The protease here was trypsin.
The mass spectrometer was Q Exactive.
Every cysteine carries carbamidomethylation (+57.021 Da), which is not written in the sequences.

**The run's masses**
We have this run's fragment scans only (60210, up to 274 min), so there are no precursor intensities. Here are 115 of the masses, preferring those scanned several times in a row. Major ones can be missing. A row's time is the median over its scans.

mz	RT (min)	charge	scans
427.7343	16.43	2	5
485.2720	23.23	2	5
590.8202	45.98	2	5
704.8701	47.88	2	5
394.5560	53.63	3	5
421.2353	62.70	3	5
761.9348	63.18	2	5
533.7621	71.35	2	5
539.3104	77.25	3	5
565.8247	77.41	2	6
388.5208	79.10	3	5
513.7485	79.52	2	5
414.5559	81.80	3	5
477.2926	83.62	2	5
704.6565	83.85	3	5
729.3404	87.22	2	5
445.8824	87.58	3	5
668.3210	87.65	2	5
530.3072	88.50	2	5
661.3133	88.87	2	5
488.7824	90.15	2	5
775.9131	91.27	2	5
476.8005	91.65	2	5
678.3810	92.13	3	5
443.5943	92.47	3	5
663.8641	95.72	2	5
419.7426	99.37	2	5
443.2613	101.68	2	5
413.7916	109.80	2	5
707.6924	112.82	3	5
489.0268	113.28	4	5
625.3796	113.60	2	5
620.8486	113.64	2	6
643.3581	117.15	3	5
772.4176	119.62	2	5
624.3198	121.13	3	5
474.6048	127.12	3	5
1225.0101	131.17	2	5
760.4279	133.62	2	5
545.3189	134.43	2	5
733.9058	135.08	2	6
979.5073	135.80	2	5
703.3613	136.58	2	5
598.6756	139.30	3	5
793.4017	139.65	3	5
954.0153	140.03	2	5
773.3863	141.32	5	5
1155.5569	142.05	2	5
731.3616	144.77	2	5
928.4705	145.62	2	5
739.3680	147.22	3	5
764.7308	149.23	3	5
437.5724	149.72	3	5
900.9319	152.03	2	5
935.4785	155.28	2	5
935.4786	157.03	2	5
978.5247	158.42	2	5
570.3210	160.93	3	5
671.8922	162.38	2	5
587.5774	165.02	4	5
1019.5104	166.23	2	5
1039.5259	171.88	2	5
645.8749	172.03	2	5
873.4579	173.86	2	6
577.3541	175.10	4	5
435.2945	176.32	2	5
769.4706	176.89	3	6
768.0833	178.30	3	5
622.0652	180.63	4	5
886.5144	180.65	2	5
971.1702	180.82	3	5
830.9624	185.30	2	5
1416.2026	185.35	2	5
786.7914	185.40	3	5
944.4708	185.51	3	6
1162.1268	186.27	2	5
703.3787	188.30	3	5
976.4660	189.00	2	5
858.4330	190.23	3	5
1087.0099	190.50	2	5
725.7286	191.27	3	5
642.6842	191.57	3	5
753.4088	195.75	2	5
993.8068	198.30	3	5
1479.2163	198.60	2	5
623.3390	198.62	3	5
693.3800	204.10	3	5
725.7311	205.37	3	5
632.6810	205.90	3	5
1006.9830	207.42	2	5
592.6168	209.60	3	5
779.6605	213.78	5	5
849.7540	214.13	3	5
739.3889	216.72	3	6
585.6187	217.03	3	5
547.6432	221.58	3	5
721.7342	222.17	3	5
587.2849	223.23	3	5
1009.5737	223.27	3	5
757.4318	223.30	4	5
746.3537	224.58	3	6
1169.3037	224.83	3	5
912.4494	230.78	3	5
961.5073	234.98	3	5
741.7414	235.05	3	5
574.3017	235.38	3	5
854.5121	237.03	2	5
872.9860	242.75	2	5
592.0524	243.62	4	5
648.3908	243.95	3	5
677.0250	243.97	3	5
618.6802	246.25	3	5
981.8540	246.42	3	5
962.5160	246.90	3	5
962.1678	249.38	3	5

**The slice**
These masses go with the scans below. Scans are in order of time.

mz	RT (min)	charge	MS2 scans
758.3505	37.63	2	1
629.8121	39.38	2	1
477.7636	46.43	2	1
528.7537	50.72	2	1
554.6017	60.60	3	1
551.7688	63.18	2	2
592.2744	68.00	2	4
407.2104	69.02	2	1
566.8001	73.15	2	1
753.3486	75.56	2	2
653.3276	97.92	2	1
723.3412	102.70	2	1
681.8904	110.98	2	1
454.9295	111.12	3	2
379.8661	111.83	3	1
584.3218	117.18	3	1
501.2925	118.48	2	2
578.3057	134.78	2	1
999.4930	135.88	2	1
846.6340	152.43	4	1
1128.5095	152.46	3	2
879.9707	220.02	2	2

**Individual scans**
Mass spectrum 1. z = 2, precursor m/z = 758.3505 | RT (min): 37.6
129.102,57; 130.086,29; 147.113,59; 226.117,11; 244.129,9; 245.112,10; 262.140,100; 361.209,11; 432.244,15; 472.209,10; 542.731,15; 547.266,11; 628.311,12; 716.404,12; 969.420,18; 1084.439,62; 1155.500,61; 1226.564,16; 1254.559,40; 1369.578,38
Peptide call: AGLDDRPEDDAVDK
Chance of being right: 99%
What each peak is:
129.102,57 y_1-H2O; 130.086,29 y_1-NH3; 147.113,59 y_1; 226.117,11 unassigned; 244.129,9 y_2-H2O; 245.112,10 y_2-NH3; 262.140,100 y_2; 361.209,11 y_3; 432.244,15 y_4; 472.209,10 b_5; 542.731,15 b_10²⁺; 547.266,11 y_5; 628.311,12 b_6; 716.404,12 unassigned; 969.420,18 b_9; 1084.439,62 b_10; 1155.500,61 b_11; 1226.564,16 a_12; 1254.559,40 b_12; 1369.578,38 b_13

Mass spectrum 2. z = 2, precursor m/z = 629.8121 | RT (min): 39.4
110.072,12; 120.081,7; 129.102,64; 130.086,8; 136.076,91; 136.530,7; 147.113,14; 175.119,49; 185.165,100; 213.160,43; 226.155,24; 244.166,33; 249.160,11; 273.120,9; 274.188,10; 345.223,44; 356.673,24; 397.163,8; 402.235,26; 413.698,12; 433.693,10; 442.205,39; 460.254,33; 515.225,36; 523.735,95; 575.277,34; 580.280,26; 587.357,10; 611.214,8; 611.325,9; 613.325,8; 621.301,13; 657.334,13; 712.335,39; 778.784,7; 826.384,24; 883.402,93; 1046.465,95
Peptide call: VLYGNHDDAVR
Chance of being right: 99%
What each peak is:
110.072,12 immonium H; 120.081,7 unassigned; 129.102,64 unassigned; 130.086,8 unassigned; 136.076,91 immonium Y; 136.530,7 unassigned; 147.113,14 unassigned; 175.119,49 y_1; 185.165,100 a_2; 213.160,43 b_2; 226.155,24 unassigned; 244.166,33 unassigned; 249.160,11 unassigned; 273.120,9 unassigned; 274.188,10 y_2; 345.223,44 y_3; 356.673,24 y_6²⁺; 397.163,8 unassigned; 402.235,26 unassigned; 413.698,12 y_7²⁺; 433.693,10 y_8-NH3²⁺; 442.205,39 y_8²⁺; 460.254,33 y_4; 515.225,36 y_9-NH3²⁺; 523.735,95 y_9²⁺; 575.277,34 y_5; 580.280,26 y_10²⁺; 587.357,10 unassigned; 611.214,8 unassigned; 611.325,9 unassigned; 613.325,8 unassigned; 621.301,13 precursor-NH3²⁺; 657.334,13 unassigned; 712.335,39 y_6; 778.784,7 unassigned; 826.384,24 y_7; 883.402,93 y_8; 1046.465,95 y_9

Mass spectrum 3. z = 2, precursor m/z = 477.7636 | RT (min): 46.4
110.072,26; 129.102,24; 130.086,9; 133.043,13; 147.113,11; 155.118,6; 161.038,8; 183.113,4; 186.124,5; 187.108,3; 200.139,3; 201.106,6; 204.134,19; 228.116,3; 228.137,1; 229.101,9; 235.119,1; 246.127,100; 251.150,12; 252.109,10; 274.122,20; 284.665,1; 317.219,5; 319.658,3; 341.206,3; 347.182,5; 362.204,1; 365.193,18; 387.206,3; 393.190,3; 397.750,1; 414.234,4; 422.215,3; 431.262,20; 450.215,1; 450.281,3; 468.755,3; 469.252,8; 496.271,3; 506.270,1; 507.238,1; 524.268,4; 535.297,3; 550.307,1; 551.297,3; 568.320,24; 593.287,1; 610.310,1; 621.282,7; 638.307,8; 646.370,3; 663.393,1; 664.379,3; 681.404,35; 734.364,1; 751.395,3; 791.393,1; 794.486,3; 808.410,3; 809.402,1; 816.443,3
Peptide call: CILHNLGK
Chance of being right: 99%
What each peak is:
110.072,26 immonium H; 129.102,24 y_1-H2O; 130.086,9 y_1-NH3; 133.043,13 a_1; 147.113,11 y_1; 155.118,6 unassigned; 161.038,8 unassigned; 183.113,4 unassigned; 186.124,5 y_2-H2O; 187.108,3 y_2-NH3; 200.139,3 internal NL-CO; 201.106,6 unassigned; 204.134,19 y_2; 228.116,3 unassigned; 228.137,1 internal NL; 229.101,9 unassigned; 235.119,1 unassigned; 246.127,100 a_2; 251.150,12 internal LH; 252.109,10 internal HN; 274.122,20 b_2; 284.665,1 y_5²⁺; 317.219,5 y_3; 319.658,3 b_5²⁺; 341.206,3 y_6²⁺; 347.182,5 unassigned; 362.204,1 unassigned; 365.193,18 internal LHN; 387.206,3 b_3; 393.190,3 unassigned; 397.750,1 y_7²⁺; 414.234,4 y_4-NH3; 422.215,3 internal HNLG; 431.262,20 y_4; 450.215,1 unassigned; 450.281,3 unassigned; 468.755,3 precursor-H2O²⁺; 469.252,8 precursor-NH3²⁺; 496.271,3 a_4; 506.270,1 unassigned; 507.238,1 unassigned; 524.268,4 b_4; 535.297,3 unassigned; 550.307,1 unassigned; 551.297,3 y_5-NH3; 568.320,24 y_5; 593.287,1 unassigned; 610.310,1 a_5; 621.282,7 b_5-NH3; 638.307,8 b_5; 646.370,3 unassigned; 663.393,1 unassigned; 664.379,3 y_6-NH3; 681.404,35 y_6; 734.364,1 b_6-NH3; 751.395,3 b_6; 791.393,1 b_7-NH3; 794.486,3 y_7; 808.410,3 b_7; 809.402,1 unassigned; 816.443,3 unassigned

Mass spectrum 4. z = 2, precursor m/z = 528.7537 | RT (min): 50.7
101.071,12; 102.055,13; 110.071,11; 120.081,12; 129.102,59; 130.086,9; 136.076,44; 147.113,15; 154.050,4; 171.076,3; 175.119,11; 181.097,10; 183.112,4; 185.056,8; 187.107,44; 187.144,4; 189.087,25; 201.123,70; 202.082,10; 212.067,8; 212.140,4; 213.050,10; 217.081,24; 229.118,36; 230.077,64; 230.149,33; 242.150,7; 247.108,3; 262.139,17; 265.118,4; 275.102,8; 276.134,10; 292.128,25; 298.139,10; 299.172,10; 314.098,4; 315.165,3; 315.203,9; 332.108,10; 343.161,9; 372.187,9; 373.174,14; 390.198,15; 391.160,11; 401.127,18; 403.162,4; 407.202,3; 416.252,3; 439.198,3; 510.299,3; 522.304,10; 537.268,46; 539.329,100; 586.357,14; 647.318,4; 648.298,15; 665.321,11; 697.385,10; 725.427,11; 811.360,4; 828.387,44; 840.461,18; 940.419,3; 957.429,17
Peptide call: VEYQFQDK
Chance of being right: 99%
What each peak is:
101.071,12 immonium Q; 102.055,13 immonium E; 110.071,11 unassigned; 120.081,12 immonium F; 129.102,59 y_1-H2O; 130.086,9 y_1-NH3; 136.076,44 immonium Y; 147.113,15 y_1; 154.050,4 unassigned; 171.076,3 unassigned; 175.119,11 unassigned; 181.097,10 unassigned; 183.112,4 unassigned; 185.056,8 unassigned; 187.107,44 unassigned; 187.144,4 unassigned; 189.087,25 unassigned; 201.123,70 a_2; 202.082,10 unassigned; 212.067,8 unassigned; 212.140,4 unassigned; 213.050,10 unassigned; 217.081,24 unassigned; 229.118,36 b_2; 230.077,64 unassigned; 230.149,33 unassigned; 242.150,7 unassigned; 247.108,3 unassigned; 262.139,17 y_2; 265.118,4 unassigned; 275.102,8 unassigned; 276.134,10 unassigned; 292.128,25 unassigned; 298.139,10 unassigned; 299.172,10 unassigned; 314.098,4 unassigned; 315.165,3 unassigned; 315.203,9 unassigned; 332.108,10 unassigned; 343.161,9 unassigned; 372.187,9 y_3-H2O; 373.174,14 y_3-NH3; 390.198,15 y_3; 391.160,11 internal FQD; 401.127,18 unassigned; 403.162,4 unassigned; 407.202,3 unassigned; 416.252,3 unassigned; 439.198,3 internal YQF; 510.299,3 unassigned; 522.304,10 unassigned; 537.268,46 y_4; 539.329,100 unassigned; 586.357,14 unassigned; 647.318,4 y_5-H2O; 648.298,15 y_5-NH3; 665.321,11 y_5; 697.385,10 unassigned; 725.427,11 unassigned; 811.360,4 y_6-NH3; 828.387,44 y_6; 840.461,18 unassigned; 940.419,3 unassigned; 957.429,17 y_7

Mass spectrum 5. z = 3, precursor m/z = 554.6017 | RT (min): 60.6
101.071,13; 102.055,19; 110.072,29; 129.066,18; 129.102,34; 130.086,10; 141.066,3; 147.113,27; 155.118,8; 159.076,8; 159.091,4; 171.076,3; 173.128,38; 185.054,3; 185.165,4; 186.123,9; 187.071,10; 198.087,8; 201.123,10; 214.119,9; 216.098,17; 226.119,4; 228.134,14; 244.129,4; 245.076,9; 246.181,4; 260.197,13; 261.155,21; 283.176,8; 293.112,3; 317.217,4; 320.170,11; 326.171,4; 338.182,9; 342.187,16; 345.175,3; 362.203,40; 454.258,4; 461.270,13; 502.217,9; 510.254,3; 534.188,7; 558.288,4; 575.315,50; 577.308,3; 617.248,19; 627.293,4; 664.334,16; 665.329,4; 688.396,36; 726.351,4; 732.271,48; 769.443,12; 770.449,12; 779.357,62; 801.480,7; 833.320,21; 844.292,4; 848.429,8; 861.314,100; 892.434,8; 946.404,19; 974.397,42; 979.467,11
Peptide call: RGQCDDELINVTNK
Chance of being right: 99%
What each peak is:
101.071,13 immonium Q; 102.055,19 immonium E; 110.072,29 unassigned; 129.066,18 unassigned; 129.102,34 y_1-H2O; 130.086,10 y_1-NH3; 141.066,3 unassigned; 147.113,27 y_1; 155.118,8 unassigned; 159.076,8 unassigned; 159.091,4 unassigned; 171.076,3 unassigned; 173.128,38 internal VT-CO; 185.054,3 unassigned; 185.165,4 unassigned; 186.123,9 internal NV-CO; 187.071,10 unassigned; 198.087,8 internal TN-H2O; 201.123,10 internal VT; 214.119,9 internal NV; 216.098,17 internal TN; 226.119,4 unassigned; 228.134,14 internal IN; 244.129,4 y_2-NH3; 245.076,9 internal DE; 246.181,4 unassigned; 260.197,13 unassigned; 261.155,21 y_2; 283.176,8 unassigned; 293.112,3 unassigned; 317.217,4 unassigned; 320.170,11 unassigned; 326.171,4 unassigned; 338.182,9 unassigned; 342.187,16 b_3; 345.175,3 y_3-NH3; 362.203,40 y_3; 454.258,4 unassigned; 461.270,13 y_4; 502.217,9 b_4; 510.254,3 unassigned; 534.188,7 unassigned; 558.288,4 y_5-NH3; 575.315,50 y_5; 577.308,3 unassigned; 617.248,19 b_5; 627.293,4 unassigned; 664.334,16 unassigned; 665.329,4 unassigned; 688.396,36 y_6; 726.351,4 unassigned; 732.271,48 b_6; 769.443,12 unassigned; 770.449,12 unassigned; 779.357,62 unassigned; 801.480,7 y_7; 833.320,21 a_7; 844.292,4 b_7-NH3; 848.429,8 unassigned; 861.314,100 b_7; 892.434,8 unassigned; 946.404,19 a_8; 974.397,42 b_8; 979.467,11 unassigned

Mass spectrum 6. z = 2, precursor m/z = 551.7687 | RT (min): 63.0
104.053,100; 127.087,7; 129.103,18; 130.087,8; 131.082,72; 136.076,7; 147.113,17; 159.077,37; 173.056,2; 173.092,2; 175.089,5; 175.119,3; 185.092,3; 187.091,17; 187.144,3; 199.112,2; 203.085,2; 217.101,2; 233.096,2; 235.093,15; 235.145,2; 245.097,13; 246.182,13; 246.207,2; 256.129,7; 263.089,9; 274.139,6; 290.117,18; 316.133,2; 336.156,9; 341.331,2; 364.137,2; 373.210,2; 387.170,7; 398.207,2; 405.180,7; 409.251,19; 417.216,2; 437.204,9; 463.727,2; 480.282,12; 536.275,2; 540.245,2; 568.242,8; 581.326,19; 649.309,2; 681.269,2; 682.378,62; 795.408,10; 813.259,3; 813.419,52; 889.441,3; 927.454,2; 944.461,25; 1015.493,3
Peptide call: SAMMTTAYVK
Chance of being right: 99%
What each peak is:
104.053,100 immonium M; 127.087,7 unassigned; 129.103,18 y_1-H2O; 130.087,8 y_1-NH3; 131.082,72 a_2; 136.076,7 immonium Y; 147.113,17 y_1; 159.077,37 b_2; 173.056,2 unassigned; 173.092,2 internal TA; 175.089,5 internal AM-CO; 175.119,3 unassigned; 185.092,3 unassigned; 187.091,17 unassigned; 187.144,3 unassigned; 199.112,2 unassigned; 203.085,2 internal AM; 217.101,2 unassigned; 233.096,2 internal MT; 235.093,15 internal MM-CO; 235.145,2 unassigned; 245.097,13 unassigned; 246.182,13 y_2; 246.207,2 unassigned; 256.129,7 internal TTA-H2O; 263.089,9 internal MM; 274.139,6 internal TTA; 290.117,18 b_3; 316.133,2 unassigned; 336.156,9 internal TAY; 341.331,2 unassigned; 364.137,2 internal MMT; 373.210,2 unassigned; 387.170,7 unassigned; 398.207,2 y_7-H2O²⁺; 405.180,7 internal MTTA; 409.251,19 unassigned; 417.216,2 unassigned; 437.204,9 internal TTAY; 463.727,2 y_8-H2O²⁺; 480.282,12 y_4; 536.275,2 unassigned; 540.245,2 unassigned; 568.242,8 unassigned; 581.326,19 y_5; 649.309,2 unassigned; 681.269,2 unassigned; 682.378,62 y_6; 795.408,10 y_7-H2O; 813.259,3 unassigned; 813.419,52 y_7; 889.441,3 unassigned; 927.454,2 unassigned; 944.461,25 y_8; 1015.493,3 y_9

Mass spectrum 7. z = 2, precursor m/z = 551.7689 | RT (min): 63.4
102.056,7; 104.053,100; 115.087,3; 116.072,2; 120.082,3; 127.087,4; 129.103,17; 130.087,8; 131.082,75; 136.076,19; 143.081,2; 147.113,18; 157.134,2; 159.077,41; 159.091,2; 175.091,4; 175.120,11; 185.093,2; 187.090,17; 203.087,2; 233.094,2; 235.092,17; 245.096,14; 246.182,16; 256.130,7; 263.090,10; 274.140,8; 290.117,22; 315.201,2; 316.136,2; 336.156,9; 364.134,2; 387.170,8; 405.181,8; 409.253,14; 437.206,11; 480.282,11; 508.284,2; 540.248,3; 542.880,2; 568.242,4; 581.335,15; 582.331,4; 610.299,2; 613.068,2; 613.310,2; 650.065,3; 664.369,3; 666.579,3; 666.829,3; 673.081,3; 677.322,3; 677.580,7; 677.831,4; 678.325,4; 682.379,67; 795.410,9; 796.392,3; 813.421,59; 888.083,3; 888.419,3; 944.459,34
The same precursor as scan 6 and at about the same time. The peaks in common include scan 6's b_3, y_1, y_2, y_4, y_5, y_6, y_7 and y_8.
Peptide call: SAMMTTAYVK
Chance of being right: 99%
What each peak is:
102.056,7 unassigned; 104.053,100 immonium M; 115.087,3 unassigned; 116.072,2 unassigned; 120.082,3 unassigned; 127.087,4 unassigned; 129.103,17 y_1-H2O; 130.087,8 y_1-NH3; 131.082,75 a_2; 136.076,19 immonium Y; 143.081,2 unassigned; 147.113,18 y_1; 157.134,2 unassigned; 159.077,41 b_2; 159.091,2 unassigned; 175.091,4 internal AM-CO; 175.120,11 unassigned; 185.093,2 unassigned; 187.090,17 unassigned; 203.087,2 internal AM; 233.094,2 internal MT; 235.092,17 internal MM-CO; 245.096,14 unassigned; 246.182,16 y_2; 256.130,7 internal TTA-H2O; 263.090,10 internal MM; 274.140,8 internal TTA; 290.117,22 b_3; 315.201,2 unassigned; 316.136,2 unassigned; 336.156,9 internal TAY; 364.134,2 internal MMT; 387.170,8 unassigned; 405.181,8 internal MTTA; 409.253,14 unassigned; 437.206,11 internal TTAY; 480.282,11 y_4; 508.284,2 unassigned; 540.248,3 unassigned; 542.880,2 unassigned; 568.242,4 unassigned; 581.335,15 y_5; 582.331,4 unassigned; 610.299,2 unassigned; 613.068,2 unassigned; 613.310,2 unassigned; 650.065,3 unassigned; 664.369,3 y_6-H2O; 666.579,3 unassigned; 666.829,3 unassigned; 673.081,3 unassigned; 677.322,3 unassigned; 677.580,7 unassigned; 677.831,4 unassigned; 678.325,4 unassigned; 682.379,67 y_6; 795.410,9 y_7-H2O; 796.392,3 y_7-NH3; 813.421,59 y_7; 888.083,3 unassigned; 888.419,3 unassigned; 944.459,34 y_8

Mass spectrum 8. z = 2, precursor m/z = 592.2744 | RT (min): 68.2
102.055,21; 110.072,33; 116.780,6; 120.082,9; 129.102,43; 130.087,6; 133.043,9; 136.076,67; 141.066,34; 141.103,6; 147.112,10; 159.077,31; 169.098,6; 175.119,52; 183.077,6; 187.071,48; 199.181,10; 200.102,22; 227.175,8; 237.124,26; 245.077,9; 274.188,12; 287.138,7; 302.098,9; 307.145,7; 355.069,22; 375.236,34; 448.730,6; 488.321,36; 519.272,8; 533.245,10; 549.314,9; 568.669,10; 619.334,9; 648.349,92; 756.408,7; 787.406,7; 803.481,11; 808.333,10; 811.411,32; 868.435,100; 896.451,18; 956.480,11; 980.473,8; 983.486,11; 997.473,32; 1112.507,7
Peptide call: ADEGYCLTVR
Chance of being right: 99%
What each peak is:
102.055,21 immonium E; 110.072,33 unassigned; 116.780,6 unassigned; 120.082,9 unassigned; 129.102,43 unassigned; 130.087,6 unassigned; 133.043,9 immonium C(cam); 136.076,67 immonium Y; 141.066,34 unassigned; 141.103,6 unassigned; 147.112,10 unassigned; 159.077,31 a_2; 169.098,6 unassigned; 175.119,52 y_1; 183.077,6 unassigned; 187.071,48 b_2; 199.181,10 unassigned; 200.102,22 unassigned; 227.175,8 unassigned; 237.124,26 unassigned; 245.077,9 internal DE; 274.188,12 y_2; 287.138,7 unassigned; 302.098,9 internal DEG; 307.145,7 unassigned; 355.069,22 unassigned; 375.236,34 y_3; 448.730,6 unassigned; 488.321,36 y_4; 519.272,8 unassigned; 533.245,10 unassigned; 549.314,9 unassigned; 568.669,10 unassigned; 619.334,9 unassigned; 648.349,92 y_5; 756.408,7 unassigned; 787.406,7 unassigned; 803.481,11 unassigned; 808.333,10 unassigned; 811.411,32 y_6; 868.435,100 y_7; 896.451,18 unassigned; 956.480,11 unassigned; 980.473,8 unassigned; 983.486,11 unassigned; 997.473,32 y_8; 1112.507,7 y_9

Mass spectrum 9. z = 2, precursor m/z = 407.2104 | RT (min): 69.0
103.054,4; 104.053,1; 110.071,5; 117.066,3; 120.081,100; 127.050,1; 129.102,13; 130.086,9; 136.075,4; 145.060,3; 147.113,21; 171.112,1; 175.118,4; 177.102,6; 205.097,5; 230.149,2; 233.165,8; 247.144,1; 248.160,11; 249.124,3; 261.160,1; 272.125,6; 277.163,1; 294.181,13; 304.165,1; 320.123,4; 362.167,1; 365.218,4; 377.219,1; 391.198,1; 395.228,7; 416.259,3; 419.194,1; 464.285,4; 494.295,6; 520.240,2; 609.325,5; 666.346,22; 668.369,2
Peptide call: FGDVFTK
Chance of being right: 99%
What each peak is:
103.054,4 unassigned; 104.053,1 unassigned; 110.071,5 unassigned; 117.066,3 unassigned; 120.081,100 immonium F; 127.050,1 unassigned; 129.102,13 y_1-H2O; 130.086,9 y_1-NH3; 136.075,4 unassigned; 145.060,3 unassigned; 147.113,21 y_1; 171.112,1 unassigned; 175.118,4 unassigned; 177.102,6 a_2; 205.097,5 b_2; 230.149,2 y_2-H2O; 233.165,8 unassigned; 247.144,1 internal VF; 248.160,11 y_2; 249.124,3 internal FT; 261.160,1 unassigned; 272.125,6 internal GDV; 277.163,1 unassigned; 294.181,13 unassigned; 304.165,1 unassigned; 320.123,4 b_3; 362.167,1 unassigned; 365.218,4 unassigned; 377.219,1 y_3-H2O; 391.198,1 a_4; 395.228,7 y_3; 416.259,3 unassigned; 419.194,1 b_4; 464.285,4 unassigned; 494.295,6 y_4; 520.240,2 unassigned; 609.325,5 y_5; 666.346,22 y_6; 668.369,2 unassigned

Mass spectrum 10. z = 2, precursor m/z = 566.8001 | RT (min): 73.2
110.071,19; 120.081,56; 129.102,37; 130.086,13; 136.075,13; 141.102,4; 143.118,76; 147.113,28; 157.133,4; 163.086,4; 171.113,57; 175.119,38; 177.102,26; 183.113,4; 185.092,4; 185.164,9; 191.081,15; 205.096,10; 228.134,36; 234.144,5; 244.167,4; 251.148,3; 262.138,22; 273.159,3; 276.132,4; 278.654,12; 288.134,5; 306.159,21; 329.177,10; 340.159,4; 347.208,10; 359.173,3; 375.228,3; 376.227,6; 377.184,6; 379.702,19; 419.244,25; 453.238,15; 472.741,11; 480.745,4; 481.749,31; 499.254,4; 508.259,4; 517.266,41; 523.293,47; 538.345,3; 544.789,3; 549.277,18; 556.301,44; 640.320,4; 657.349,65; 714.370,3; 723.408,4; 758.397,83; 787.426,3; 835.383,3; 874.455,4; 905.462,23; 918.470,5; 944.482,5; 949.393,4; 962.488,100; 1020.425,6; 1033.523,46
Peptide call: VAGFTTHLMR
Chance of being right: 99%
What each peak is:
110.071,19 immonium H; 120.081,56 immonium F; 129.102,37 unassigned; 130.086,13 unassigned; 136.075,13 unassigned; 141.102,4 unassigned; 143.118,76 a_2; 147.113,28 unassigned; 157.133,4 unassigned; 163.086,4 unassigned; 171.113,57 b_2; 175.119,38 y_1; 177.102,26 internal GF-CO; 183.113,4 unassigned; 185.092,4 unassigned; 185.164,9 unassigned; 191.081,15 unassigned; 205.096,10 internal GF; 228.134,36 b_3; 234.144,5 unassigned; 244.167,4 unassigned; 251.148,3 internal HL; 262.138,22 unassigned; 273.159,3 unassigned; 276.132,4 internal AGF; 278.654,12 unassigned; 288.134,5 unassigned; 306.159,21 y_2; 329.177,10 y_5²⁺; 340.159,4 internal TTH; 347.208,10 unassigned; 359.173,3 unassigned; 375.228,3 unassigned; 376.227,6 unassigned; 377.184,6 internal AGFT; 379.702,19 y_6²⁺; 419.244,25 y_3; 453.238,15 y_7²⁺; 472.741,11 y_8-H2O²⁺; 480.745,4 unassigned; 481.749,31 y_8²⁺; 499.254,4 unassigned; 508.259,4 y_9-H2O²⁺; 517.266,41 y_9²⁺; 523.293,47 unassigned; 538.345,3 unassigned; 544.789,3 unassigned; 549.277,18 unassigned; 556.301,44 y_4; 640.320,4 y_5-NH3; 657.349,65 y_5; 714.370,3 unassigned; 723.408,4 unassigned; 758.397,83 y_6; 787.426,3 unassigned; 835.383,3 unassigned; 874.455,4 unassigned; 905.462,23 y_7; 918.470,5 unassigned; 944.482,5 y_8-H2O; 949.393,4 unassigned; 962.488,100 y_8; 1020.425,6 unassigned; 1033.523,46 y_9

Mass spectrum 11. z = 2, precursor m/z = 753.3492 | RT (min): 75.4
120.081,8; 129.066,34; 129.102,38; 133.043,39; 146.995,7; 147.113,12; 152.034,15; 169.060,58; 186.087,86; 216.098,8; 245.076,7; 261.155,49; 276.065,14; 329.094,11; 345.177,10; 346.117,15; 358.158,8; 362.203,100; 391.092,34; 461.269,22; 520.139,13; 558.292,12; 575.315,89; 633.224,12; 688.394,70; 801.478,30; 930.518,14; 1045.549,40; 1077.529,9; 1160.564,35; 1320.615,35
Relative to scan 5, the neutral mass is about 156.10 Da lighter. Shared peaks include scan 5's y_1, y_2, y_3, y_4, y_5, y_6 and y_7. Moved by the same mass: that scan's b_3 to 186.087 (b_2 here), b_4 to 346.117 (b_3 here).
Peptide call: GQCDDELINVTNK
Chance of being right: 99%
What each peak is:
120.081,8 unassigned; 129.066,34 unassigned; 129.102,38 y_1-H2O; 133.043,39 immonium C(cam); 146.995,7 unassigned; 147.113,12 y_1; 152.034,15 unassigned; 169.060,58 b_2-NH3; 186.087,86 b_2; 216.098,8 internal TN; 245.076,7 internal DE; 261.155,49 y_2; 276.065,14 internal CD; 329.094,11 b_3-NH3; 345.177,10 y_3-NH3; 346.117,15 b_3; 358.158,8 internal DEL; 362.203,100 y_3; 391.092,34 internal CDD; 461.269,22 y_4; 520.139,13 unassigned; 558.292,12 y_5-NH3; 575.315,89 y_5; 633.224,12 unassigned; 688.394,70 y_6; 801.478,30 y_7; 930.518,14 y_8; 1045.549,40 y_9; 1077.529,9 unassigned; 1160.564,35 y_10; 1320.615,35 y_11

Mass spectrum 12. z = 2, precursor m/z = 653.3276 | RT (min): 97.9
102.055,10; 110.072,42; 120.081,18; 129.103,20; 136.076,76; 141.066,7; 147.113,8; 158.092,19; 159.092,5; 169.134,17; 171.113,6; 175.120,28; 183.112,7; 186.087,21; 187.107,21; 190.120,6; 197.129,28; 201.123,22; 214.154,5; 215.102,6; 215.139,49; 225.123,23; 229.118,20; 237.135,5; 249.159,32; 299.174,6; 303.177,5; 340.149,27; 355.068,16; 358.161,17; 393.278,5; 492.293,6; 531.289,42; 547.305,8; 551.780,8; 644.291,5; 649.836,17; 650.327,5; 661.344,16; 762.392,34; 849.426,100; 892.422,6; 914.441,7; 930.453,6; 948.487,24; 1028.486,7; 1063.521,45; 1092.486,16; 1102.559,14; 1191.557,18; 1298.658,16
Peptide call: ELDVSTNMLQR
Chance of being right: 99%
What each peak is:
102.055,10 a_1; 110.072,42 unassigned; 120.081,18 unassigned; 129.103,20 unassigned; 136.076,76 unassigned; 141.066,7 unassigned; 147.113,8 unassigned; 158.092,19 y_1-NH3; 159.092,5 unassigned; 169.134,17 unassigned; 171.113,6 unassigned; 175.120,28 y_1; 183.112,7 unassigned; 186.087,21 unassigned; 187.107,21 internal VS; 190.120,6 unassigned; 197.129,28 unassigned; 201.123,22 internal LD-CO; 214.154,5 unassigned; 215.102,6 internal DV; 215.139,49 a_2; 225.123,23 b_2-H2O; 229.118,20 internal LD; 237.135,5 unassigned; 249.159,32 unassigned; 299.174,6 unassigned; 303.177,5 y_2; 340.149,27 b_3-H2O; 355.068,16 unassigned; 358.161,17 b_3; 393.278,5 unassigned; 492.293,6 unassigned; 531.289,42 unassigned; 547.305,8 y_4; 551.780,8 unassigned; 644.291,5 unassigned; 649.836,17 unassigned; 650.327,5 unassigned; 661.344,16 y_5; 762.392,34 y_6; 849.426,100 y_7; 892.422,6 unassigned; 914.441,7 unassigned; 930.453,6 unassigned; 948.487,24 y_8; 1028.486,7 unassigned; 1063.521,45 y_9; 1092.486,16 unassigned; 1102.559,14 unassigned; 1191.557,18 unassigned; 1298.658,16 unassigned

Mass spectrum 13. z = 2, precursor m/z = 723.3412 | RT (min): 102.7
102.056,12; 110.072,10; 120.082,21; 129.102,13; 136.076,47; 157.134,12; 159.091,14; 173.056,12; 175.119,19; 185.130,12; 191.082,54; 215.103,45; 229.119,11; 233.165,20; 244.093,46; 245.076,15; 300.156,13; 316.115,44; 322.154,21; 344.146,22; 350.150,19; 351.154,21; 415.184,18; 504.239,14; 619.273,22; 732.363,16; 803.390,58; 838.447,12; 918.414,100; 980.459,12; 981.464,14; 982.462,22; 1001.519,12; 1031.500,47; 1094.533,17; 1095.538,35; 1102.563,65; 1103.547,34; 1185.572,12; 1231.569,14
Peptide call: VDEALDALDEAER
Chance of being right: 99%
What each peak is:
102.056,12 immonium E; 110.072,10 unassigned; 120.082,21 unassigned; 129.102,13 unassigned; 136.076,47 unassigned; 157.134,12 unassigned; 159.091,14 unassigned; 173.056,12 unassigned; 175.119,19 y_1; 185.130,12 unassigned; 191.082,54 unassigned; 215.103,45 b_2; 229.119,11 unassigned; 233.165,20 unassigned; 244.093,46 unassigned; 245.076,15 unassigned; 300.156,13 internal ALD; 316.115,44 internal DEA; 322.154,21 unassigned; 344.146,22 b_3; 350.150,19 unassigned; 351.154,21 unassigned; 415.184,18 b_4; 504.239,14 y_4; 619.273,22 y_5; 732.363,16 y_6; 803.390,58 y_7; 838.447,12 unassigned; 918.414,100 y_8; 980.459,12 unassigned; 981.464,14 unassigned; 982.462,22 unassigned; 1001.519,12 unassigned; 1031.500,47 y_9; 1094.533,17 unassigned; 1095.538,35 unassigned; 1102.563,65 unassigned; 1103.547,34 unassigned; 1185.572,12 unassigned; 1231.569,14 y_11

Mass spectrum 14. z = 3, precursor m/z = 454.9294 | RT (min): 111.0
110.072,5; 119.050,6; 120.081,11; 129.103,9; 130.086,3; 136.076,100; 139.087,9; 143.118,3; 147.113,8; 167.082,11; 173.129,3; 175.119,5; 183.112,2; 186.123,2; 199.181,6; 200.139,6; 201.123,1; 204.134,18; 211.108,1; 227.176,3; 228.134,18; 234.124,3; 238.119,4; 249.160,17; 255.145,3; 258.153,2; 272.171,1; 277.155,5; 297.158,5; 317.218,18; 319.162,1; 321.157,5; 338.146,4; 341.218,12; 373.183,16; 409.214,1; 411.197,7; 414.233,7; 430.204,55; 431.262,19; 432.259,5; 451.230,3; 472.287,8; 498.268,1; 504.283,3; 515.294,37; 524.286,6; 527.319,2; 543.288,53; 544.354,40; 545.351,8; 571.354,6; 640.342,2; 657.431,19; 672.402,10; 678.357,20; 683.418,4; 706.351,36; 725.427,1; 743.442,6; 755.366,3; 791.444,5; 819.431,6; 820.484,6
Peptide call: RTDGIYIINLGK
Chance of being right: 99%
What each peak is:
110.072,5 unassigned; 119.050,6 unassigned; 120.081,11 unassigned; 129.103,9 y_1-H2O; 130.086,3 y_1-NH3; 136.076,100 immonium Y; 139.087,9 unassigned; 143.118,3 unassigned; 147.113,8 y_1; 167.082,11 unassigned; 173.129,3 unassigned; 175.119,5 unassigned; 183.112,2 unassigned; 186.123,2 y_2-H2O; 199.181,6 internal II-CO; 200.139,6 internal IN-CO; 201.123,1 unassigned; 204.134,18 y_2; 211.108,1 unassigned; 227.176,3 internal II; 228.134,18 internal IN; 234.124,3 unassigned; 238.119,4 unassigned; 249.160,17 internal IY-CO; 255.145,3 unassigned; 258.153,2 b_2; 272.171,1 unassigned; 277.155,5 internal IY; 297.158,5 unassigned; 317.218,18 y_3; 319.162,1 unassigned; 321.157,5 unassigned; 338.146,4 unassigned; 341.218,12 internal IIN; 373.183,16 b_3; 409.214,1 unassigned; 411.197,7 unassigned; 414.233,7 y_4-NH3; 430.204,55 b_4; 431.262,19 y_4; 432.259,5 unassigned; 451.230,3 unassigned; 472.287,8 unassigned; 498.268,1 unassigned; 504.283,3 internal YIIN; 515.294,37 a_5; 524.286,6 unassigned; 527.319,2 y_5-NH3; 543.288,53 b_5; 544.354,40 unassigned; 545.351,8 unassigned; 571.354,6 unassigned; 640.342,2 unassigned; 657.431,19 y_6; 672.402,10 unassigned; 678.357,20 a_6; 683.418,4 unassigned; 706.351,36 b_6; 725.427,1 unassigned; 743.442,6 unassigned; 755.366,3 unassigned; 791.444,5 a_7; 819.431,6 b_7; 820.484,6 y_7

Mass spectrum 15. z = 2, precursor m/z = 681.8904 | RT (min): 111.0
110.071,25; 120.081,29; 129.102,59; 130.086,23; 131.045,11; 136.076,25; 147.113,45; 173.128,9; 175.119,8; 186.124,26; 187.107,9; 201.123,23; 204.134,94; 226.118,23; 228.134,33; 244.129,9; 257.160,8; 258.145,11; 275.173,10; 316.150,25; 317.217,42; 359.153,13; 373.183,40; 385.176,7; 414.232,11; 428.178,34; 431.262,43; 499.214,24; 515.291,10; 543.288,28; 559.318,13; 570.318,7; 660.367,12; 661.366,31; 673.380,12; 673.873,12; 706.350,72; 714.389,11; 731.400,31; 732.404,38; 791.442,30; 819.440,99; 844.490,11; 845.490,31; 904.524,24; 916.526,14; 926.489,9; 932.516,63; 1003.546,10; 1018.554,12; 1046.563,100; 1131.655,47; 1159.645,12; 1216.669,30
Same neutral mass as scan 14, at another charge and at about the same time. Recurring here: scan 14's b_3, b_5, b_6, b_7, y_1, y_2, y_3 and y_4.
Peptide call: RTDGIYIINLGK
Chance of being right: 99%
What each peak is:
110.071,25 unassigned; 120.081,29 unassigned; 129.102,59 y_1-H2O; 130.086,23 y_1-NH3; 131.045,11 unassigned; 136.076,25 immonium Y; 147.113,45 y_1; 173.128,9 unassigned; 175.119,8 unassigned; 186.124,26 y_2-H2O; 187.107,9 y_2-NH3; 201.123,23 unassigned; 204.134,94 y_2; 226.118,23 unassigned; 228.134,33 internal IN; 244.129,9 unassigned; 257.160,8 unassigned; 258.145,11 unassigned; 275.173,10 unassigned; 316.150,25 unassigned; 317.217,42 y_3; 359.153,13 unassigned; 373.183,40 b_3; 385.176,7 unassigned; 414.232,11 y_4-NH3; 428.178,34 unassigned; 431.262,43 y_4; 499.214,24 unassigned; 515.291,10 a_5; 543.288,28 b_5; 559.318,13 unassigned; 570.318,7 unassigned; 660.367,12 unassigned; 661.366,31 unassigned; 673.380,12 precursor-NH3²⁺; 673.873,12 unassigned; 706.350,72 b_6; 714.389,11 unassigned; 731.400,31 unassigned; 732.404,38 unassigned; 791.442,30 a_7; 819.440,99 b_7; 844.490,11 unassigned; 845.490,31 unassigned; 904.524,24 a_8; 916.526,14 unassigned; 926.489,9 unassigned; 932.516,63 b_8; 1003.546,10 unassigned; 1018.554,12 unassigned; 1046.563,100 b_9; 1131.655,47 a_10; 1159.645,12 b_10; 1216.669,30 b_11

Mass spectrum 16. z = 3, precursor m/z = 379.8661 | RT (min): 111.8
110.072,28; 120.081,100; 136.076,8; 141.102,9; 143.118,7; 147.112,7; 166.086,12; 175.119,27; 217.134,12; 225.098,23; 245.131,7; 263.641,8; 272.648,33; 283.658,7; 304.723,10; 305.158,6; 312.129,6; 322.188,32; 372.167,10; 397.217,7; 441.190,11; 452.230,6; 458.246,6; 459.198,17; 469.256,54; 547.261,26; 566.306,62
Peptide call: FSHSIPFFR
Chance of being right: 98%
What each peak is:
110.072,28 immonium H; 120.081,100 immonium F; 136.076,8 unassigned; 141.102,9 unassigned; 143.118,7 unassigned; 147.112,7 unassigned; 166.086,12 unassigned; 175.119,27 y_1; 217.134,12 internal PF-CO; 225.098,23 internal SH; 245.131,7 internal PF; 263.641,8 unassigned; 272.648,33 unassigned; 283.658,7 y_4²⁺; 304.723,10 unassigned; 305.158,6 y_2-NH3; 312.129,6 internal SHS; 322.188,32 y_2; 372.167,10 b_3; 397.217,7 unassigned; 441.190,11 b_4-H2O; 452.230,6 y_3-NH3; 458.246,6 unassigned; 459.198,17 b_4; 469.256,54 y_3; 547.261,26 unassigned; 566.306,62 y_4

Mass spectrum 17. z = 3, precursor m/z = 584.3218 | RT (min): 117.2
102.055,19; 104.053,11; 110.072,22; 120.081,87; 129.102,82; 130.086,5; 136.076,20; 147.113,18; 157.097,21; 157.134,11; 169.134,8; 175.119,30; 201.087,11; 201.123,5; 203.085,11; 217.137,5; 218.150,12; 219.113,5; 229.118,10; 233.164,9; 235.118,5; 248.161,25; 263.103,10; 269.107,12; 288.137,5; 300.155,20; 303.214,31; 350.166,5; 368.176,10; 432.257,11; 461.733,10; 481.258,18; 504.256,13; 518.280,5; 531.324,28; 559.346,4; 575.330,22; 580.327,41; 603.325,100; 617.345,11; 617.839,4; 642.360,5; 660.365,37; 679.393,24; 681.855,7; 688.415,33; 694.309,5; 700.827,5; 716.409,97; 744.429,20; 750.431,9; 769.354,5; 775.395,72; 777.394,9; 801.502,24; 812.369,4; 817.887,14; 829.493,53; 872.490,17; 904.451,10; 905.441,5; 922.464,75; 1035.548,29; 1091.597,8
Peptide call: HMVIVVAEGAGQDLIAK
Chance of being right: 99%
What each peak is:
102.055,19 immonium E; 104.053,11 immonium M; 110.072,22 immonium H; 120.081,87 unassigned; 129.102,82 y_1-H2O; 130.086,5 y_1-NH3; 136.076,20 unassigned; 147.113,18 y_1; 157.097,21 unassigned; 157.134,11 unassigned; 169.134,8 unassigned; 175.119,30 unassigned; 201.087,11 unassigned; 201.123,5 y_2-NH3; 203.085,11 unassigned; 217.137,5 unassigned; 218.150,12 y_2; 219.113,5 unassigned; 229.118,10 unassigned; 233.164,9 unassigned; 235.118,5 unassigned; 248.161,25 unassigned; 263.103,10 unassigned; 269.107,12 b_2; 288.137,5 unassigned; 300.155,20 unassigned; 303.214,31 unassigned; 350.166,5 b_3-H2O; 368.176,10 b_3; 432.257,11 unassigned; 461.733,10 unassigned; 481.258,18 b_4; 504.256,13 unassigned; 518.280,5 unassigned; 531.324,28 unassigned; 559.346,4 y_5; 575.330,22 unassigned; 580.327,41 b_5; 603.325,100 unassigned; 617.345,11 unassigned; 617.839,4 unassigned; 642.360,5 unassigned; 660.365,37 unassigned; 679.393,24 b_6; 681.855,7 unassigned; 688.415,33 unassigned; 694.309,5 unassigned; 700.827,5 unassigned; 716.409,97 unassigned; 744.429,20 y_7; 750.431,9 b_7; 769.354,5 unassigned; 775.395,72 unassigned; 777.394,9 unassigned; 801.502,24 unassigned; 812.369,4 unassigned; 817.887,14 unassigned; 829.493,53 unassigned; 872.490,17 y_9; 904.451,10 unassigned; 905.441,5 unassigned; 922.464,75 unassigned; 1035.548,29 unassigned; 1091.597,8 unassigned

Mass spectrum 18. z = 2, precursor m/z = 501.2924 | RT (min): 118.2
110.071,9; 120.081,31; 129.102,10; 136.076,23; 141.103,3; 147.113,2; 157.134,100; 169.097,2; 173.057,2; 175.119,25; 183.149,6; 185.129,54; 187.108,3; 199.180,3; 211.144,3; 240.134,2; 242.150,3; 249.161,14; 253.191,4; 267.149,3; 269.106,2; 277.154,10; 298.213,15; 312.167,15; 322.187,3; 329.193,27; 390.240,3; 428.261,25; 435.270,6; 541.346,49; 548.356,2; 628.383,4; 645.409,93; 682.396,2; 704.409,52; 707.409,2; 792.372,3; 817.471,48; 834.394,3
Peptide call: AIGDPILFR
Chance of being right: 99%
What each peak is:
110.071,9 unassigned; 120.081,31 immonium F; 129.102,10 unassigned; 136.076,23 unassigned; 141.103,3 unassigned; 147.113,2 unassigned; 157.134,100 a_2; 169.097,2 unassigned; 173.057,2 internal GD; 175.119,25 y_1; 183.149,6 internal PI-CO; 185.129,54 b_2; 187.108,3 unassigned; 199.180,3 unassigned; 211.144,3 internal PI; 240.134,2 unassigned; 242.150,3 b_3; 249.161,14 unassigned; 253.191,4 unassigned; 267.149,3 unassigned; 269.106,2 unassigned; 277.154,10 unassigned; 298.213,15 unassigned; 312.167,15 unassigned; 322.187,3 y_2; 329.193,27 unassigned; 390.240,3 unassigned; 428.261,25 unassigned; 435.270,6 y_3; 541.346,49 unassigned; 548.356,2 y_4; 628.383,4 y_5-NH3; 645.409,93 y_5; 682.396,2 unassigned; 704.409,52 unassigned; 707.409,2 unassigned; 792.372,3 unassigned; 817.471,48 unassigned; 834.394,3 unassigned
Probably co-isolated: ALLYLVPGR, charge 2, m/z 501.31; its peaks: b_3 298.213, y_3 329.193, y_4 428.261, y_5 541.346, y_6 704.409

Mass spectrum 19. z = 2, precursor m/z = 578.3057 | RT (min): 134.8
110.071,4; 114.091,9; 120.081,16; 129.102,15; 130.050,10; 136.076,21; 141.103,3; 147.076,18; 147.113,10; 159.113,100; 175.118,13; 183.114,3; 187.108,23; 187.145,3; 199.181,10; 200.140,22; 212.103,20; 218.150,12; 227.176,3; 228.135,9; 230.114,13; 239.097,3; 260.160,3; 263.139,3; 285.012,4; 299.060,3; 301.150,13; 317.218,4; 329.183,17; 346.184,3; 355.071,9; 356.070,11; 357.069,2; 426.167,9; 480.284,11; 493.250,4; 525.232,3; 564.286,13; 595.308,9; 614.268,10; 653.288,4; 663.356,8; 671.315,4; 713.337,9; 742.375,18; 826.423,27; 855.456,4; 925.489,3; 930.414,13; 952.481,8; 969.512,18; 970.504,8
Peptide call: SVNLFDYVAK
Chance of being right: 99%
What each peak is:
110.071,4 unassigned; 114.091,9 unassigned; 120.081,16 immonium F; 129.102,15 y_1-H2O; 130.050,10 unassigned; 136.076,21 immonium Y; 141.103,3 unassigned; 147.076,18 unassigned; 147.113,10 y_1; 159.113,100 a_2; 175.118,13 unassigned; 183.114,3 unassigned; 187.108,23 b_2; 187.145,3 unassigned; 199.181,10 unassigned; 200.140,22 y_2-H2O; 212.103,20 unassigned; 218.150,12 y_2; 227.176,3 unassigned; 228.135,9 internal NL; 230.114,13 unassigned; 239.097,3 unassigned; 260.160,3 unassigned; 263.139,3 internal YV; 285.012,4 unassigned; 299.060,3 unassigned; 301.150,13 b_3; 317.218,4 y_3; 329.183,17 unassigned; 346.184,3 unassigned; 355.071,9 unassigned; 356.070,11 unassigned; 357.069,2 unassigned; 426.167,9 internal FDY; 480.284,11 y_4; 493.250,4 unassigned; 525.232,3 internal FDYV; 564.286,13 unassigned; 595.308,9 y_5; 614.268,10 unassigned; 653.288,4 unassigned; 663.356,8 unassigned; 671.315,4 unassigned; 713.337,9 unassigned; 742.375,18 y_6; 826.423,27 unassigned; 855.456,4 y_7; 925.489,3 unassigned; 930.414,13 unassigned; 952.481,8 y_8-NH3; 969.512,18 y_8; 970.504,8 unassigned

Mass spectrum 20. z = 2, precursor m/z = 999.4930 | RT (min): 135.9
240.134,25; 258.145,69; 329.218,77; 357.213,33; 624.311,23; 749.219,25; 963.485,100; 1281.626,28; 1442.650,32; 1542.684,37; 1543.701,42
Peptide call: VTGVVTCGNFPLESSFQR
Chance of being right: 90%
What each peak is:
240.134,25 b_3-H2O; 258.145,69 b_3; 329.218,77 a_4; 357.213,33 b_4; 624.311,23 y_5; 749.219,25 unassigned; 963.485,100 y_8; 1281.626,28 y_11; 1442.650,32 unassigned; 1542.684,37 y_13; 1543.701,42 y_13 M+1

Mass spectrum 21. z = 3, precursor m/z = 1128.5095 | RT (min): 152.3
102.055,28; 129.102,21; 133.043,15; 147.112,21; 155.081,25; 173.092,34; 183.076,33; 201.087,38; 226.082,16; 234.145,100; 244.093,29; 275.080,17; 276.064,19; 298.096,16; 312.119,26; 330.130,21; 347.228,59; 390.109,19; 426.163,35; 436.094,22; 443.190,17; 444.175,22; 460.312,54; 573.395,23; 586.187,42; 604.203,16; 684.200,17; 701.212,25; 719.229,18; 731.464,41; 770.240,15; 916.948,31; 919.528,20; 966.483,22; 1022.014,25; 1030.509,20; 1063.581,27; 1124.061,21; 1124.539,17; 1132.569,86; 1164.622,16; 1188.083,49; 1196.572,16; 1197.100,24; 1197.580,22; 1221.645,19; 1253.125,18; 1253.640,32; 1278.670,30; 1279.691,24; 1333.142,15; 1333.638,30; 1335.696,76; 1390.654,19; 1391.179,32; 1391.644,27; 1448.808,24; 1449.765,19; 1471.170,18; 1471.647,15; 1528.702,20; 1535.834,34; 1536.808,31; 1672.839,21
Peptide call: EAENCDCLQGFQVCHSLGGGTGSGMGTLLISK
Chance of being right: 99%
What each peak is:
102.055,28 a_1; 129.102,21 y_1-H2O; 133.043,15 immonium C(cam); 147.112,21 y_1; 155.081,25 unassigned; 173.092,34 a_2; 183.076,33 b_2-H2O; 201.087,38 b_2; 226.082,16 internal EN-H2O; 234.145,100 y_2; 244.093,29 internal EN; 275.080,17 internal NC; 276.064,19 internal CD; 298.096,16 internal CH; 312.119,26 b_3-H2O; 330.130,21 b_3; 347.228,59 y_3; 390.109,19 internal NCD; 426.163,35 b_4-H2O; 436.094,22 internal CDC; 443.190,17 unassigned; 444.175,22 b_4; 460.312,54 y_4; 573.395,23 y_5; 586.187,42 b_5-H2O; 604.203,16 b_5; 684.200,17 unassigned; 701.212,25 b_6-H2O; 719.229,18 b_6; 731.464,41 y_7; 770.240,15 unassigned; 916.948,31 y_19²⁺; 919.528,20 y_9; 966.483,22 y_20²⁺; 1022.014,25 y_21-NH3²⁺; 1030.509,20 y_21²⁺; 1063.581,27 y_11; 1124.061,21 y_23-NH3²⁺; 1124.539,17 unassigned; 1132.569,86 y_23²⁺; 1164.622,16 y_12; 1188.083,49 y_24-NH3²⁺; 1196.572,16 y_24²⁺; 1197.100,24 unassigned; 1197.580,22 unassigned; 1221.645,19 y_13; 1253.125,18 y_25²⁺; 1253.640,32 unassigned; 1278.670,30 y_14; 1279.691,24 unassigned; 1333.142,15 y_26²⁺; 1333.638,30 y_26²⁺ M+1; 1335.696,76 y_15; 1390.654,19 y_27²⁺; 1391.179,32 unassigned; 1391.644,27 unassigned; 1448.808,24 unassigned; 1449.765,19 unassigned; 1471.170,18 unassigned; 1471.647,15 unassigned; 1528.702,20 unassigned; 1535.834,34 unassigned; 1536.808,31 unassigned; 1672.839,21 y_18

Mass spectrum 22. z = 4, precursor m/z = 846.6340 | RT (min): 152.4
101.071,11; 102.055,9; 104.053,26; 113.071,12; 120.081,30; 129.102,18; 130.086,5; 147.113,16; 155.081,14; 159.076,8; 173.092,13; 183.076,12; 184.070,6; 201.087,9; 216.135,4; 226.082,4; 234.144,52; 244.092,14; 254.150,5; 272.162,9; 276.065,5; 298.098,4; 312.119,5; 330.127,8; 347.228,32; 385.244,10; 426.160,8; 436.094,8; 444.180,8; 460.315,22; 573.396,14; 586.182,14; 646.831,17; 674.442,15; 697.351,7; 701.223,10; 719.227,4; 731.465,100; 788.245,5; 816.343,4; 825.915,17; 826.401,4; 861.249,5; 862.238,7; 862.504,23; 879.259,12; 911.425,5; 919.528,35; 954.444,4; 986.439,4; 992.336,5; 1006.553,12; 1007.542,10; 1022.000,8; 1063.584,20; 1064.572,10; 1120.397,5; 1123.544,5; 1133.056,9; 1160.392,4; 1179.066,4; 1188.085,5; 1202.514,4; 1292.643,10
Same neutral mass as scan 21, in a different charge state and at about the same time. Shared peaks include that scan's y_1, y_2, y_3, y_4, y_5, y_7, y_9 and y_11.
Peptide call: EAENCDCLQGFQVCHSLGGGTGSGMGTLLISK
Chance of being right: 99%
What each peak is:
101.071,11 immonium Q; 102.055,9 a_1; 104.053,26 immonium M; 113.071,12 unassigned; 120.081,30 immonium F; 129.102,18 y_1-H2O; 130.086,5 y_1-NH3; 147.113,16 y_1; 155.081,14 unassigned; 159.076,8 internal GT; 173.092,13 a_2; 183.076,12 b_2-H2O; 184.070,6 unassigned; 201.087,9 b_2; 216.135,4 y_2-H2O; 226.082,4 internal EN-H2O; 234.144,52 y_2; 244.092,14 internal EN; 254.150,5 internal GTL-H2O; 272.162,9 internal GTL; 276.065,5 internal CD; 298.098,4 internal CH; 312.119,5 b_3-H2O; 330.127,8 b_3; 347.228,32 y_3; 385.244,10 internal GTLL; 426.160,8 b_4-H2O; 436.094,8 internal CDC; 444.180,8 unassigned; 460.315,22 y_4; 573.396,14 y_5; 586.182,14 b_5-H2O; 646.831,17 unassigned; 674.442,15 y_6; 697.351,7 unassigned; 701.223,10 b_6-H2O; 719.227,4 b_6; 731.465,100 y_7; 788.245,5 unassigned; 816.343,4 unassigned; 825.915,17 unassigned; 826.401,4 unassigned; 861.249,5 b_7-H2O; 862.238,7 b_7-NH3; 862.504,23 y_8; 879.259,12 b_7; 911.425,5 unassigned; 919.528,35 y_9; 954.444,4 unassigned; 986.439,4 unassigned; 992.336,5 b_8; 1006.553,12 y_10; 1007.542,10 unassigned; 1022.000,8 y_21-NH3²⁺; 1063.584,20 y_11; 1064.572,10 unassigned; 1120.397,5 b_9; 1123.544,5 y_23-H2O²⁺; 1133.056,9 unassigned; 1160.392,4 b_10-NH3; 1179.066,4 unassigned; 1188.085,5 y_24-NH3²⁺; 1202.514,4 unassigned; 1292.643,10 unassigned

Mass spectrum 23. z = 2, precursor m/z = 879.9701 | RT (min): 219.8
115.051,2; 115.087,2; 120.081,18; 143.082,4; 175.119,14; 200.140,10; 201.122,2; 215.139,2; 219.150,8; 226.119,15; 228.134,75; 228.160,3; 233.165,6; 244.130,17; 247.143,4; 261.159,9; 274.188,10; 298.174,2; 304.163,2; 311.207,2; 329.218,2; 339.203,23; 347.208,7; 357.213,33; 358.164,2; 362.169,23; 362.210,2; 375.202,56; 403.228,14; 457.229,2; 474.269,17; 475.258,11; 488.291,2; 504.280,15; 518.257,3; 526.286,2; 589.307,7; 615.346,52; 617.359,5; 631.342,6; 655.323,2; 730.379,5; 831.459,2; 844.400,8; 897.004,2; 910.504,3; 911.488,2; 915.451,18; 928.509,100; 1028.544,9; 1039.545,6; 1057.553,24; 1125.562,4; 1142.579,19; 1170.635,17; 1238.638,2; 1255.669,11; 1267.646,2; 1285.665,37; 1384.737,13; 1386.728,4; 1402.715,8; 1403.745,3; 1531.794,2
Peptide call: (+43.01)-AIFVDLEPTVIDEVR
Chance of being right: 90%
What each peak is:
115.051,2 b_1; 115.087,2 unassigned; 120.081,18 immonium F; 143.082,4 unassigned; 175.119,14 y_1; 200.140,10 a_2; 201.122,2 internal TV; 215.139,2 unassigned; 219.150,8 internal FV-CO; 226.119,15 unassigned; 228.134,75 b_2; 228.160,3 unassigned; 233.165,6 internal IF-CO; 244.130,17 unassigned; 247.143,4 internal FV; 261.159,9 internal IF; 274.188,10 y_2; 298.174,2 internal PTV; 304.163,2 unassigned; 311.207,2 unassigned; 329.218,2 unassigned; 339.203,23 unassigned; 347.208,7 a_3; 357.213,33 unassigned; 358.164,2 unassigned; 362.169,23 internal FVD; 362.210,2 unassigned; 375.202,56 b_3; 403.228,14 y_3; 457.229,2 internal VDLE; 474.269,17 b_4; 475.258,11 internal IFVD; 488.291,2 unassigned; 504.280,15 unassigned; 518.257,3 y_4; 526.286,2 internal PTVID; 589.307,7 unassigned; 615.346,52 unassigned; 617.359,5 unassigned; 631.342,6 y_5; 655.323,2 unassigned; 730.379,5 unassigned; 831.459,2 y_7; 844.400,8 unassigned; 897.004,2 unassigned; 910.504,3 y_8-H2O; 911.488,2 y_8-NH3; 915.451,18 unassigned; 928.509,100 y_8; 1028.544,9 unassigned; 1039.545,6 y_9-H2O; 1057.553,24 y_9; 1125.562,4 unassigned; 1142.579,19 unassigned; 1170.635,17 y_10; 1238.638,2 unassigned; 1255.669,11 unassigned; 1267.646,2 y_11-H2O; 1285.665,37 y_11; 1384.737,13 y_12; 1386.728,4 unassigned; 1402.715,8 unassigned; 1403.745,3 unassigned; 1531.794,2 y_13

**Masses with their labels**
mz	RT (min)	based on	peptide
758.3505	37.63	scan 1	AGLDDRPEDDAVDK
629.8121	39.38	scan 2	VLYGNHDDAVR
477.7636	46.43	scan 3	CILHNLGK
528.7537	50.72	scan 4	VEYQFQDK
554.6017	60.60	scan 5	RGQCDDELINVTNK
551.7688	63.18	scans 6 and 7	SAMMTTAYVK
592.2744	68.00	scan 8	ADEGYCLTVR
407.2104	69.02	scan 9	FGDVFTK
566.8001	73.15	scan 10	VAGFTTHLMR
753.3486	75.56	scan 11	GQCDDELINVTNK
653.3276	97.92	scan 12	ELDVSTNMLQR
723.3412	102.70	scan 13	VDEALDALDEAER
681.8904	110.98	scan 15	RTDGIYIINLGK
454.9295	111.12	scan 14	RTDGIYIINLGK
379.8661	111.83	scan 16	FSHSIPFFR
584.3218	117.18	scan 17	HMVIVVAEGAGQDLIAK
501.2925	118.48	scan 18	AIGDPILFR
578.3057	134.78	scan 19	SVNLFDYVAK
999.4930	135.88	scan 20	VTGVVTCGNFPLESSFQR
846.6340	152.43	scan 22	EAENCDCLQGFQVCHSLGGGTGSGMGTLLISK
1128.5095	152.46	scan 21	EAENCDCLQGFQVCHSLGGGTGSGMGTLLISK
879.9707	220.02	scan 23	(+43.01)-AIFVDLEPTVIDEVR